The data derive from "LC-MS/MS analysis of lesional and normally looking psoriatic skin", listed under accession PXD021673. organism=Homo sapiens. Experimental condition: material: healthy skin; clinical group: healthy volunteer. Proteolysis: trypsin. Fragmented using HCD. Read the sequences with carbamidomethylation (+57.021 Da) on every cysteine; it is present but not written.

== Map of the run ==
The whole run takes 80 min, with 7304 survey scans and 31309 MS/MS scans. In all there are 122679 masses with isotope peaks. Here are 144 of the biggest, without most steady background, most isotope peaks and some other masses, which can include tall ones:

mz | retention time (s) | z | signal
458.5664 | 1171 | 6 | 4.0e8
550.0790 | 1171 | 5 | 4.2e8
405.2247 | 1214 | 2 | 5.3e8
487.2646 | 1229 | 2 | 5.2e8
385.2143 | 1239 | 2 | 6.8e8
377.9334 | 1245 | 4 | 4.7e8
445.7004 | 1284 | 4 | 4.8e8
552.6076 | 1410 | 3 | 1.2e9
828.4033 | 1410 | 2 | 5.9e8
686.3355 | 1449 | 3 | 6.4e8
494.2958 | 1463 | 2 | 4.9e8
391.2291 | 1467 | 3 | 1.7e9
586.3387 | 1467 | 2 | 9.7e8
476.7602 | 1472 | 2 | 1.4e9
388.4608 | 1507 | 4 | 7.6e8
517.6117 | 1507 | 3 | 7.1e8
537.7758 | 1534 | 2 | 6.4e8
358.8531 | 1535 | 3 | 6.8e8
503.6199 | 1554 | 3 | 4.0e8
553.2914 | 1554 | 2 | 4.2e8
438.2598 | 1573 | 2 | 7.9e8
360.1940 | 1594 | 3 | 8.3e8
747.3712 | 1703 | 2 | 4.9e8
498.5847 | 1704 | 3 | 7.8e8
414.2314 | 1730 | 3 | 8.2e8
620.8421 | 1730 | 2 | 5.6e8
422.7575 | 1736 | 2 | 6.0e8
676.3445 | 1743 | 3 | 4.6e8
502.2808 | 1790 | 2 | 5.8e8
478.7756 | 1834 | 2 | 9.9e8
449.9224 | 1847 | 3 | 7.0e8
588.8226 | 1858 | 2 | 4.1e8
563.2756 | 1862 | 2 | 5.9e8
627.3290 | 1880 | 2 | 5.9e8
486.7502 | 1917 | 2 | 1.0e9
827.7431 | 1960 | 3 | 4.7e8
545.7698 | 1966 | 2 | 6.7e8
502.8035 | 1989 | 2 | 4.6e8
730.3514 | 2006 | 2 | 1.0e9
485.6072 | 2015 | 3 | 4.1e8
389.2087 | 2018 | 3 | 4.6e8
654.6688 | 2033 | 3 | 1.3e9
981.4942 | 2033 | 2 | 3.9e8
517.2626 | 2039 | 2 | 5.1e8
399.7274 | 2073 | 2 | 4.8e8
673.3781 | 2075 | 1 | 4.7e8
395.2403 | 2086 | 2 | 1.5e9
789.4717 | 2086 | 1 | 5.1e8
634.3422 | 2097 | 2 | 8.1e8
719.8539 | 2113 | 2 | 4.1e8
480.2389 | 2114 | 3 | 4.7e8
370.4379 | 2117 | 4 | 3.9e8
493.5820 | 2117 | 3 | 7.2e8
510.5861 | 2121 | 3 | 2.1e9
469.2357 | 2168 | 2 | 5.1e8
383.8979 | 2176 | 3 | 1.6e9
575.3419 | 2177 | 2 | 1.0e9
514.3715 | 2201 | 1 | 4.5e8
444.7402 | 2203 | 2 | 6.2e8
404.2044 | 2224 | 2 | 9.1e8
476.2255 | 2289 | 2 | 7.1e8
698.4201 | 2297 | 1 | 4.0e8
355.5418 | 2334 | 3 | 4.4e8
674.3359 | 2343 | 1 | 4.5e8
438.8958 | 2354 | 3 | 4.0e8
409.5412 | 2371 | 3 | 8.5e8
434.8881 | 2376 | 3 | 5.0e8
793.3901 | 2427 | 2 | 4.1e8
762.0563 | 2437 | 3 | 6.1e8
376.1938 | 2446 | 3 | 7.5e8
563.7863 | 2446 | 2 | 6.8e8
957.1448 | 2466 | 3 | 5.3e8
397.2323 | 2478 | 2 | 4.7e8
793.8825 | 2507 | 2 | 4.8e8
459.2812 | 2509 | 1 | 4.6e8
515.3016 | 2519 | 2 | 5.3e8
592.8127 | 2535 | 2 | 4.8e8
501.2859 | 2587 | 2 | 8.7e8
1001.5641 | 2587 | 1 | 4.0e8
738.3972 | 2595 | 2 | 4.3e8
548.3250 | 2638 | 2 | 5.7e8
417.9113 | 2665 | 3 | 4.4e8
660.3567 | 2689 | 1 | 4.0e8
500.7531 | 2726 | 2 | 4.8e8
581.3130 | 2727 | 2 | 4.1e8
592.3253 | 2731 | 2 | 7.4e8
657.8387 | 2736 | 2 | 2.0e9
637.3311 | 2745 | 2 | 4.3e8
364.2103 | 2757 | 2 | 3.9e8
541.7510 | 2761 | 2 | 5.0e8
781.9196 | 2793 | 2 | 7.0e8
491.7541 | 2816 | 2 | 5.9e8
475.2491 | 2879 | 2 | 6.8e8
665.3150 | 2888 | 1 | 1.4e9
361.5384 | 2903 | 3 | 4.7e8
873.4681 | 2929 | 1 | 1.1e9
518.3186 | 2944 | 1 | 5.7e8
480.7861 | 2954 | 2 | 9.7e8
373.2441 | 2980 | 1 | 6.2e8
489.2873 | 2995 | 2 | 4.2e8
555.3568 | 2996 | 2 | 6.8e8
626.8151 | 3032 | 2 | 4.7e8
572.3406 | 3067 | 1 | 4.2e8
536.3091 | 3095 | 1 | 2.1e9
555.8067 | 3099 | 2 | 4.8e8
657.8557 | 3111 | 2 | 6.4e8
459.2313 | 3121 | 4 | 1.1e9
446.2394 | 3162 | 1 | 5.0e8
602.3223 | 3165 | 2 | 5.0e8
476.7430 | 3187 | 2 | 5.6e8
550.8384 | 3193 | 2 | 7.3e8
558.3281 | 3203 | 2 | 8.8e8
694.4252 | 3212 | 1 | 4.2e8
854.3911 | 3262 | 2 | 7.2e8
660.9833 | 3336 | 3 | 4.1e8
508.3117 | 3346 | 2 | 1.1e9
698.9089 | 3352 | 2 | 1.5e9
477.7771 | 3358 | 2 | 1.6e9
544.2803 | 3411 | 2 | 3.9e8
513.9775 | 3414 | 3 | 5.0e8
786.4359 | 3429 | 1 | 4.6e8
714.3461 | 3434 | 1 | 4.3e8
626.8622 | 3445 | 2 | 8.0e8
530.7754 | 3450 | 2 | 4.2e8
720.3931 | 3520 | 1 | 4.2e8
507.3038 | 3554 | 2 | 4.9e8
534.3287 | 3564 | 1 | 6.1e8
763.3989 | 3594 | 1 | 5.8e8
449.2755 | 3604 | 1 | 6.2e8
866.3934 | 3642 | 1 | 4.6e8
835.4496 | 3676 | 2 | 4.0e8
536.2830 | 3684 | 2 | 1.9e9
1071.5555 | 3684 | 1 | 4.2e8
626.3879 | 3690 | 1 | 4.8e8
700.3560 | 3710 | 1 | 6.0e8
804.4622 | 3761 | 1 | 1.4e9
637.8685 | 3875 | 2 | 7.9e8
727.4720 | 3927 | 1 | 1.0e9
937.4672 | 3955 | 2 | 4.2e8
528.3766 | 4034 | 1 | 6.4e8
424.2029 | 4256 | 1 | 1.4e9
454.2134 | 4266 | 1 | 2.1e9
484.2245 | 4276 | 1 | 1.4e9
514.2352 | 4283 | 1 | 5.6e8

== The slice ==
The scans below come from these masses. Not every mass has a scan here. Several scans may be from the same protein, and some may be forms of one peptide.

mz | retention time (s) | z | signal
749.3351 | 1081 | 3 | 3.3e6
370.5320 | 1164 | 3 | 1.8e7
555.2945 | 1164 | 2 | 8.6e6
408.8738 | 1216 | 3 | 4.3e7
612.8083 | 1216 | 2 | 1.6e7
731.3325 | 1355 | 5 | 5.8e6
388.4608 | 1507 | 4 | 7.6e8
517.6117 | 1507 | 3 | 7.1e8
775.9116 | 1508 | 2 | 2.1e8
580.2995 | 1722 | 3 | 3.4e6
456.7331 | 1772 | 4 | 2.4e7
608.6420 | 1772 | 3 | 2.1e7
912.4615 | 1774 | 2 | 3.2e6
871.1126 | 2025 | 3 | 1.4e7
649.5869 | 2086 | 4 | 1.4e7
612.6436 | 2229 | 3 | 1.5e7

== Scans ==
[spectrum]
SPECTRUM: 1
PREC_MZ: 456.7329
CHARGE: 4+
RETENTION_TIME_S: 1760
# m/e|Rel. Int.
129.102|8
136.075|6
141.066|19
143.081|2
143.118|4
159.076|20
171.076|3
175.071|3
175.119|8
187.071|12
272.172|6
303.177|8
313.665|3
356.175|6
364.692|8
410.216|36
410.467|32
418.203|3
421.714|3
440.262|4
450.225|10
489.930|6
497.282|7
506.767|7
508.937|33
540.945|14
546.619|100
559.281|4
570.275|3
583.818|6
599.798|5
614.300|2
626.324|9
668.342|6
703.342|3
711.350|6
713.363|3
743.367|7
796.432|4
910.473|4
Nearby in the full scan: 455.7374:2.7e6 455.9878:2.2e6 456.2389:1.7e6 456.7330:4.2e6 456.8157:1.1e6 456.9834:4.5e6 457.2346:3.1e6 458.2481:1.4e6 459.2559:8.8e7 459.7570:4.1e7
Assignment: GEP[Oxidation]GLRGEIGNPGRDGAR - fairly confident, 85%
Protein: Collagen alpha-2(I) chain (COL1A2, P08123)
Matched peaks:
- 143.081: internal-P[Oxidation]G-CO
- 159.076: a2
- 171.076: internal-P[Oxidation]G
- 175.119: y1
- 187.071: b2
- 303.177: y3
- 313.665: b6^2
- 364.692: y7^2
- 410.216: y16^4
- 410.467: y16^4 iso1
- 418.203: y4
- 421.714: y8^2
- 440.262: internal-P[Oxidation]GLR
- 450.225: y9^2
- 489.930: y14^3
- 497.282: internal-P[Oxidation]GLRG
- 506.767: y10^2
- 508.937: y15^3
- 546.619: y16^3
- 599.798: y12^2
- 614.300: y6-NH3
- 626.324: b6
- 711.350: y7-NH3

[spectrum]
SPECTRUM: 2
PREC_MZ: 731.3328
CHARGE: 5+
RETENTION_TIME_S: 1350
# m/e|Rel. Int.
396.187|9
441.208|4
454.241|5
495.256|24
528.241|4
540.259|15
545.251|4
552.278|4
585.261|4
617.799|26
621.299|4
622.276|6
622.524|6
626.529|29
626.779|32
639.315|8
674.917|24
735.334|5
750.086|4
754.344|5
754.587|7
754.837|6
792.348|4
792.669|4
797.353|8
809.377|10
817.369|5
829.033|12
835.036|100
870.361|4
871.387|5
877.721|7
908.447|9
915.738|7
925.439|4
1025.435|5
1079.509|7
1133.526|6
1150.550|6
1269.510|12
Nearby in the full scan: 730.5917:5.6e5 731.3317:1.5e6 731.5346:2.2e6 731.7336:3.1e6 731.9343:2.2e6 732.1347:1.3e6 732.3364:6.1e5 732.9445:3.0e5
Assignment: GPP[Oxidation]GAVGSP[Oxidation]GVNGAP[Oxidation]GEAGRDGNP[Oxidation]GNDGPP[Oxidation]GRDGQP[Oxidation]GHK - doubtful, 35%
Protein: Collagen alpha-2(I) chain (COL1A2, P08123), if the peptide is right
Matched peaks:
- 396.187: b5
- 441.208: internal-P[Oxidation]GVNG
- 454.241: y4
- 495.256: b6
- 545.251: y16^3
- 552.278: b7
- 617.799: y12^2
- 621.299: b8-H2O
- 639.315: b8
- 735.334: y22^3
- 754.344: y7
- 797.353: y24^3
- 809.377: b10
- 817.369: y16^2
- 835.036: y25^3
- 877.721: y27^3
- 908.447: b11
- 915.738: y28^3
- 1079.509: b13
- 1133.526: b14-NH3
- 1150.550: b14

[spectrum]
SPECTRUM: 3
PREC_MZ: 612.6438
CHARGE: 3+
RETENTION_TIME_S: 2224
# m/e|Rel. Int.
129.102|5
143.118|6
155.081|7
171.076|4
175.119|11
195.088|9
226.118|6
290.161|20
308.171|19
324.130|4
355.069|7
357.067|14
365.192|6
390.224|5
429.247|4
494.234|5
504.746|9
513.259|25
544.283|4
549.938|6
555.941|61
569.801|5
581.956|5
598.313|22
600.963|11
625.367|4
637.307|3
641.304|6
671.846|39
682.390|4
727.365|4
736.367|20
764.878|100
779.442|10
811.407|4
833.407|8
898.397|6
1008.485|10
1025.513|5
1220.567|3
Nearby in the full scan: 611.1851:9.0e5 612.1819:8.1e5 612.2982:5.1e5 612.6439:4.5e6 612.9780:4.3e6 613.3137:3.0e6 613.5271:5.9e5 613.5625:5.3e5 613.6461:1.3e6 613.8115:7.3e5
Assignment: GLHGEFGLP[Oxidation]GP[Oxidation]AGPRGER - doubtful, 20% or GLHGEFGLP[Oxidation]GPAGP[Oxidation]RGER - doubtful, 20%
Protein: Collagen alpha-2(I) chain (COL1A2, P08123), if the peptide is right
Matched peaks (top candidate):
- 143.118: a2
- 155.081: internal-GP
- 171.076: internal-P[Oxidation]G
- 175.119: y1
- 195.088: internal-HG
- 226.118: internal-AGP
- 290.161: b3-H2O
- 308.171: b3
- 324.130: internal-HGE
- 365.192: b4
- 494.234: b5
- 504.746: y10-NH3^2
- 513.259: y10^2
- 555.941: y16^3
- 569.801: y11^2
- 598.313: y12^2
- 641.304: b6
- 671.846: y13^2
- 727.365: y14-H2O^2
- 736.367: y14^2
- 764.878: y15^2
- 811.407: b8
- 833.407: y16^2
- 1008.485: y10-NH3
- 1025.513: y10

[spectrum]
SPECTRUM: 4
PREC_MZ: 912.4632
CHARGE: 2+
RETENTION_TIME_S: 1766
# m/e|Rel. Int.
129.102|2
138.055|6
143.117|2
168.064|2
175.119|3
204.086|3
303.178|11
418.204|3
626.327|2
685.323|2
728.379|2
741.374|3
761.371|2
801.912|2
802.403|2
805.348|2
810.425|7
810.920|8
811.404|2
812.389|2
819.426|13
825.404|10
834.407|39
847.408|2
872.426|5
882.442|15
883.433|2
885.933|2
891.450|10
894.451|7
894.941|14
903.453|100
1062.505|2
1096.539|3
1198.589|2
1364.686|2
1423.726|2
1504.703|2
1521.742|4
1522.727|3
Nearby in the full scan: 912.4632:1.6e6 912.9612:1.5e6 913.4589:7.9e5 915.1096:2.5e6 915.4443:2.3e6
Assignment: GEP[Oxidation]GLRGEIGNPGRDGAR - doubtful, 35%
Protein: Collagen alpha-2(I) chain (COL1A2, P08123), if the peptide is right
Matched peaks:
- 175.119: y1
- 303.178: y3
- 418.204: y4
- 626.327: b6
- 728.379: y7
- 761.371: b15^2
- 810.425: y16-H2O^2
- 810.920: y16-NH3^2
- 812.389: b8
- 819.426: y16^2
- 825.404: b17^2
- 903.453: precursor-H2O^2
- 1096.539: b11
- 1198.589: y12
- 1504.703: b15-NH3
- 1521.742: b15

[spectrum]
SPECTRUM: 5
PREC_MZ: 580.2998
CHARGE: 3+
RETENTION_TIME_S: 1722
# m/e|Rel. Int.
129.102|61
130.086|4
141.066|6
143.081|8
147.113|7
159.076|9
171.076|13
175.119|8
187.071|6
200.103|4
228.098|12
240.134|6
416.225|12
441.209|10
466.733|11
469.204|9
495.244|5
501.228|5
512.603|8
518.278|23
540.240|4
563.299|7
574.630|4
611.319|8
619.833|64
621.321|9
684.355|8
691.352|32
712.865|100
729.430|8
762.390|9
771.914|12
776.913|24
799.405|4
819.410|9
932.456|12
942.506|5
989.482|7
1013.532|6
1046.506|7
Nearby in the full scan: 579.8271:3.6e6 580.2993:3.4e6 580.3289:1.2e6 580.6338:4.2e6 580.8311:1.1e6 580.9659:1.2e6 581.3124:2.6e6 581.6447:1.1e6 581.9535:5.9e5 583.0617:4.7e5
Assignment: GEKGEP[Oxidation]GLRGEIGNPGR - doubtful, 35%
Protein: Collagen alpha-2(I) chain (COL1A2, P08123), if the peptide is right
Matched peaks:
- 143.081: internal-P[Oxidation]G-CO
- 159.076: a2
- 171.076: internal-P[Oxidation]G
- 175.119: y1
- 187.071: b2
- 501.228: b5
- 518.278: y15^3
- 611.319: b12-H2O^2
- 619.833: y12^2
- 684.355: y13^2
- 712.865: y14^2
- 776.913: y15^2
- 799.405: y8

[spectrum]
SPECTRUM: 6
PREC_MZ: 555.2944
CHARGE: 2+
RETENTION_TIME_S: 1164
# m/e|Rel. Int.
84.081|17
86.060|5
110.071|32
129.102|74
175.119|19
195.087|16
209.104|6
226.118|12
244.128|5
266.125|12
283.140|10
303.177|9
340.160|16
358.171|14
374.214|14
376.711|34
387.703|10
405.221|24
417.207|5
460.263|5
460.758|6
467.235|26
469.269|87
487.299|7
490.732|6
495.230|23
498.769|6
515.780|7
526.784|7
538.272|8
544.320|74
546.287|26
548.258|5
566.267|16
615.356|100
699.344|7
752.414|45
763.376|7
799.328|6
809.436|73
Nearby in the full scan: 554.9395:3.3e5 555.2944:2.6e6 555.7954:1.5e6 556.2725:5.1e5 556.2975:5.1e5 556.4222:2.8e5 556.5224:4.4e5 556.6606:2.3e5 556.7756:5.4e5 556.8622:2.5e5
Assignment: GDKGHAGLAGAR - confident, 99%
Protein: Collagen alpha-2(I) chain (COL1A2, P08123)
Matched peaks:
- 84.081: imm(K-NH3)
- 110.071: imm(H)
- 175.119: y1
- 195.087: internal-GH
- 209.104: internal-HA
- 244.128: internal-DK
- 266.125: internal-GHA
- 283.140: b3-H2O
- 303.177: y3
- 340.160: b4-H2O
- 358.171: b4
- 374.214: y4
- 376.711: y8^2
- 405.221: y9^2
- 460.758: y10-NH3^2
- 467.235: a5
- 469.269: y10^2
- 487.299: y5
- 495.230: b5
- 526.784: y11^2
- 538.272: a6
- 544.320: y6
- 546.287: precursor-H2O^2
- 548.258: b6-H2O
- 566.267: b6
- 615.356: y7
- 752.414: y8
- 809.436: y9

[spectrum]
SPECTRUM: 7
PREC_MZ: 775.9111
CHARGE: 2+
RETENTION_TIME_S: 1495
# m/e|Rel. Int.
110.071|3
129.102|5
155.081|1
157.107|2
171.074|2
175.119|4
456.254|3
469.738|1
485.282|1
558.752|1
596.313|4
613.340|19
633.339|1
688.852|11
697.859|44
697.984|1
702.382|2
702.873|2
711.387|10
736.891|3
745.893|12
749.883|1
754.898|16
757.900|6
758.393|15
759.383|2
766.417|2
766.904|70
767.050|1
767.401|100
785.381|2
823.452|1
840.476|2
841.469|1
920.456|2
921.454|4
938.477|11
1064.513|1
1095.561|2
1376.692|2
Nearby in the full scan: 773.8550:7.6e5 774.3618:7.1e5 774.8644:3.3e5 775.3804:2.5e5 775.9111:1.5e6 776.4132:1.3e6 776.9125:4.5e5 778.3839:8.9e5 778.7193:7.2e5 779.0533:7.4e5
Assignment: EGLRGPRGDQGPVGR - confident, 99%
Protein: Collagen alpha-2(I) chain (COL1A2, P08123)
Matched peaks:
- 155.081: internal-GP
- 157.107: y1-H2O
- 175.119: y1
- 456.254: b4
- 469.738: b9^2
- 485.282: y5
- 596.313: y6-NH3
- 613.340: y6
- 688.852: b14^2
- 702.382: y14-H2O^2
- 702.873: y14-NH3^2
- 711.387: y14^2
- 766.904: precursor-H2O^2
- 767.401: precursor-NH3^2
- 785.381: y8
- 823.452: b8
- 921.454: b9-NH3
- 938.477: b9
- 1095.561: y11
- 1376.692: b14

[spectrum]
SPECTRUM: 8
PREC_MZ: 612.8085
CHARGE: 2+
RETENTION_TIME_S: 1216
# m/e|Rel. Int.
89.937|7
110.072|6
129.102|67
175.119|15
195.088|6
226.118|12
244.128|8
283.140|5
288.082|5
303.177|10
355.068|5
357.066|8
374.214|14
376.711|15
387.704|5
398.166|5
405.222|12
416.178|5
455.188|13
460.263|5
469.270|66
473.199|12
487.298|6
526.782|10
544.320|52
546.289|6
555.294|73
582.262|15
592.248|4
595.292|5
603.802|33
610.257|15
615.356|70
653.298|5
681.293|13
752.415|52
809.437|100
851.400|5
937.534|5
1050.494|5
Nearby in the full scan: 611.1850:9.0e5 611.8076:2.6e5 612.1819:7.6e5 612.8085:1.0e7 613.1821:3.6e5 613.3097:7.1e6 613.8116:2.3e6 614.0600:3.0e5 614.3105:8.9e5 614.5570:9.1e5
Relative to scan 6, this peptide measures about 115.03 Da heavier. Recurring here: scan 6's y6, y7, y8, y8^2, y9, y9^2, y10^2 and y11^2. Shifted by that mass: that scan's b4 to 473.199 (b5 here), b5 to 610.257 (b6 here), b6 to 681.293 (b7 here).
Assignment: N[Deamidated]GDKGHAGLAGAR - confident, 99%
Protein: Collagen alpha-2(I) chain (COL1A2, P08123)
Matched peaks:
- 110.072: imm(H)
- 175.119: y1
- 195.088: internal-GH
- 244.128: internal-DK
- 288.082: b3
- 303.177: y3
- 374.214: y4
- 376.711: y8^2
- 398.166: b4-H2O
- 405.222: y9^2
- 416.178: b4
- 455.188: b5-H2O
- 469.270: y10^2
- 473.199: b5
- 487.298: y5
- 526.782: y11^2
- 544.320: y6
- 546.289: y12-H2O^2
- 555.294: y12^2
- 582.262: a6
- 592.248: b6-H2O
- 603.802: precursor-H2O^2
- 610.257: b6
- 615.356: y7
- 653.298: a7
- 681.293: b7
- 752.415: y8
- 809.437: y9
- 851.400: b9
- 937.534: y10
- 1050.494: b12

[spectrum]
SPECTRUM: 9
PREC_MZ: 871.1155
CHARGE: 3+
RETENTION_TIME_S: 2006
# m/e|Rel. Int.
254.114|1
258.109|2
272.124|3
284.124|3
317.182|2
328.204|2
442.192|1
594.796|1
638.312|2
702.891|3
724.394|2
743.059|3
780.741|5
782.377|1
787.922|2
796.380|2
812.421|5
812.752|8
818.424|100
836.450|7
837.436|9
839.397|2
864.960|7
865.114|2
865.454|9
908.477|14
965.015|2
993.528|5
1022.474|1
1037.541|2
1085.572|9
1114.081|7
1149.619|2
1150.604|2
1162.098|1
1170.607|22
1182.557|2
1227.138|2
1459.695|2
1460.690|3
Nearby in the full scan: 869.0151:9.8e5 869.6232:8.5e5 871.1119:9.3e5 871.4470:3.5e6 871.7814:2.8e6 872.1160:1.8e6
Assignment: TGP[Oxidation]P[Oxidation]GPSGISGPP[Oxidation]GPP[Oxidation]GPAGKEGLRGPR - doubtful, 35%
Protein: Collagen alpha-2(I) chain (COL1A2, P08123), if the peptide is right
Matched peaks:
- 254.114: b3-H2O
- 272.124: b3
- 284.124: internal-GP[Oxidation]P[Oxidation]
- 328.204: y6^2
- 442.192: b5
- 702.891: y14^2
- 780.741: y25^3
- 787.922: y16^2
- 796.380: b9
- 818.424: y26^3
- 836.450: y17^2
- 837.436: y27^3
- 864.960: y18^2
- 865.114: precursor-H2O^3
- 865.454: y18^2 iso1
- 908.477: y19^2
- 965.015: y20^2
- 993.528: y21^2
- 1085.572: y23^2
- 1114.081: y24^2
- 1162.098: y25-NH3^2
- 1170.607: y25^2
- 1227.138: y26^2

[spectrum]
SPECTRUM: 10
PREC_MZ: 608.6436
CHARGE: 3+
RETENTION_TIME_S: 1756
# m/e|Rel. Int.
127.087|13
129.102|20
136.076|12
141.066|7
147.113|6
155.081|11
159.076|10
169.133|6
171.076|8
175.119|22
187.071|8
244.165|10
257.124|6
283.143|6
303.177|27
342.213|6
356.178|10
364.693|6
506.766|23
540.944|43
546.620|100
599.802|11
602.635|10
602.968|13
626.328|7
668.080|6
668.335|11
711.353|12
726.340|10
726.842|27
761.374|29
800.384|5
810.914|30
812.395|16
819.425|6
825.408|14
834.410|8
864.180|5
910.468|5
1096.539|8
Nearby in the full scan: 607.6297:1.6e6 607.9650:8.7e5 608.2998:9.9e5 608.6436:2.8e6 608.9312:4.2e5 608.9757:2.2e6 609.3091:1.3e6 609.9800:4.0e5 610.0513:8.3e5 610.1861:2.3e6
Assignment: GEP[Oxidation]GLRGEIGNPGRDGAR - doubtful, 35%
Protein: Collagen alpha-2(I) chain (COL1A2, P08123), if the peptide is right
Matched peaks:
- 127.087: internal-PG-CO
- 155.081: internal-PG
- 159.076: a2
- 171.076: internal-P[Oxidation]G
- 175.119: y1
- 187.071: b2
- 303.177: y3
- 356.178: y7-NH3^2
- 364.693: y7^2
- 506.766: y10^2
- 546.620: y16^3
- 599.802: y12^2
- 602.635: precursor-H2O^3
- 602.968: precursor-NH3^3
- 626.328: b6
- 711.353: y7-NH3
- 761.374: b15^2
- 810.914: y16-NH3^2
- 812.395: b8
- 819.425: y16^2
- 825.408: b17^2
- 1096.539: b11

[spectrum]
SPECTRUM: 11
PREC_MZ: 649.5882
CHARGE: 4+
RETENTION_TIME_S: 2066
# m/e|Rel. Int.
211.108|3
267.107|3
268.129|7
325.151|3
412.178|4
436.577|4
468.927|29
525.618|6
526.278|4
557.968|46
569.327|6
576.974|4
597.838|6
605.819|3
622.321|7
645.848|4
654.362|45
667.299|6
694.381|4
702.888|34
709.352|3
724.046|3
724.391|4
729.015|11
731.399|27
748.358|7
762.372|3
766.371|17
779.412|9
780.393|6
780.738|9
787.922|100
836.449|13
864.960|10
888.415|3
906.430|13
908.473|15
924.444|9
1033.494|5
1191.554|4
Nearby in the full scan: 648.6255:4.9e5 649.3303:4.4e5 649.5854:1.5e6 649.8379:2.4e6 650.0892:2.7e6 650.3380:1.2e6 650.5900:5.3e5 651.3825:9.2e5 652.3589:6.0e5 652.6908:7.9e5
Assignment: TGPP[Oxidation]GPSGISGPP[Oxidation]GPP[Oxidation]GPAGKEGLRGPR - doubtful, 30%
Protein: Collagen alpha-2(I) chain (COL1A2, P08123), if the peptide is right
Matched peaks:
- 211.108: internal-PP[Oxidation]
- 268.129: internal-GPP[Oxidation]
- 325.151: internal-GPP[Oxidation]G
- 436.577: y13^3
- 468.927: y14^3
- 525.618: y16^3
- 557.968: y17^3
- 569.327: y11^2
- 576.974: y18^3
- 597.838: y12^2
- 645.848: y13-NH3^2
- 654.362: y13^2
- 667.299: b8
- 694.381: y14-NH3^2
- 702.888: y14^2
- 724.046: y23^3
- 731.399: y15^2
- 762.372: b9-H2O
- 779.412: y16-NH3^2
- 780.393: b9
- 780.738: y25^3
- 787.922: y16^2
- 836.449: y17^2
- 864.960: y18^2
- 906.430: b11-H2O
- 908.473: y19^2
- 924.444: b11
- 1191.554: b14

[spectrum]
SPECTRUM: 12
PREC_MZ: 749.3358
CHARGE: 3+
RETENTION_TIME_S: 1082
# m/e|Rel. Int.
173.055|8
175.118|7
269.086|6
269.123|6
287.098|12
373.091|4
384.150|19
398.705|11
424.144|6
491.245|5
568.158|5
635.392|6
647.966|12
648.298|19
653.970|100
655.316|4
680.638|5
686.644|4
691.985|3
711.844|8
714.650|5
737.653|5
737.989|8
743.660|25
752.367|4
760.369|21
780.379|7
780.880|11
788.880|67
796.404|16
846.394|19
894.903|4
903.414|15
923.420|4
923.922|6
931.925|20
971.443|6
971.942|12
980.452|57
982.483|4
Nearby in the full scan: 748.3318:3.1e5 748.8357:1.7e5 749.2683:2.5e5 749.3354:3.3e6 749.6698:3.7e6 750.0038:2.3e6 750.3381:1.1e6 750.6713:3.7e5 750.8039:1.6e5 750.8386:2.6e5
Assignment: DGNPGNDGPP[Oxidation]GRDGQP[Oxidation]GHKGER - leaning, 70%
Protein: Collagen alpha-2(I) chain (COL1A2, P08123), if the peptide is right
Matched peaks:
- 173.055: b2
- 175.118: y1
- 269.086: b3-H2O
- 269.123: internal-GNP
- 287.098: b3
- 384.150: b4
- 398.705: y7^2
- 424.144: b5-NH3
- 491.245: y9^2
- 653.970: y19^3
- 655.316: y12^2
- 691.985: y20^3
- 711.844: y13^2
- 743.660: precursor-NH3^3
- 760.369: y14^2
- 788.880: y15^2
- 796.404: y7
- 846.394: y16^2
- 894.903: y17-NH3^2
- 903.414: y17^2
- 923.420: y18-NH3^2
- 923.922: y18-NH3^2 iso1
- 931.925: y18^2
- 971.443: y19-H2O^2
- 971.942: y19-H2O^2 iso1
- 980.452: y19^2

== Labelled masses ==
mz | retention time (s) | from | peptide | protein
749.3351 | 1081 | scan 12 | DGNPGNDGPP[Oxidation]GRDGQP[Oxidation]GHKGER (uncertain) | COL1A2, if the peptide is right
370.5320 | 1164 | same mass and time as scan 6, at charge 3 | GDKGHAGLAGAR | COL1A2
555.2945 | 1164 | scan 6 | GDKGHAGLAGAR | COL1A2
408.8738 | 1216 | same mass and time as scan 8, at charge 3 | N[Deamidated]GDKGHAGLAGAR | COL1A2
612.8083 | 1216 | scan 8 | N[Deamidated]GDKGHAGLAGAR | COL1A2
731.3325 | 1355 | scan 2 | GPP[Oxidation]GAVGSP[Oxidation]GVNGAP[Oxidation]GEAGRDGNP[Oxidation]GNDGPP[Oxidation]GRDGQP[Oxidation]GHK (only a guess) | COL1A2, if the peptide is right
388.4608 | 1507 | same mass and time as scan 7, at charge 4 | EGLRGPRGDQGPVGR | COL1A2
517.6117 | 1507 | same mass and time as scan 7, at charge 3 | EGLRGPRGDQGPVGR | COL1A2
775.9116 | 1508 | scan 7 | EGLRGPRGDQGPVGR | COL1A2
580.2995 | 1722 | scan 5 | GEKGEP[Oxidation]GLRGEIGNPGR (only a guess) | COL1A2, if the peptide is right
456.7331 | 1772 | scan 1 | GEP[Oxidation]GLRGEIGNPGRDGAR | COL1A2
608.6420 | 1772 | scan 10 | GEP[Oxidation]GLRGEIGNPGRDGAR (only a guess) | COL1A2, if the peptide is right
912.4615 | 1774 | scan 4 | GEP[Oxidation]GLRGEIGNPGRDGAR (only a guess) | COL1A2, if the peptide is right
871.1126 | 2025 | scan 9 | TGP[Oxidation]P[Oxidation]GPSGISGPP[Oxidation]GPP[Oxidation]GPAGKEGLRGPR (only a guess) | COL1A2, if the peptide is right
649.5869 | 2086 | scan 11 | TGPP[Oxidation]GPSGISGPP[Oxidation]GPP[Oxidation]GPAGKEGLRGPR (only a guess) | COL1A2, if the peptide is right
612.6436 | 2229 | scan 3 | GLHGEFGLP[Oxidation]GP[Oxidation]AGPRGER (only a guess) | COL1A2, if the peptide is right

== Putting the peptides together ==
- Scans 1, 6, 7 and 8: 4 peptides of Collagen alpha-2(I) chain (COL1A2, P08123). These scans cover residues 507-519, 658-675 and 816-830 of its 1366 residues. Scans 2, 3, 4, 5, 9, 10, 11 and 12 may belong here too.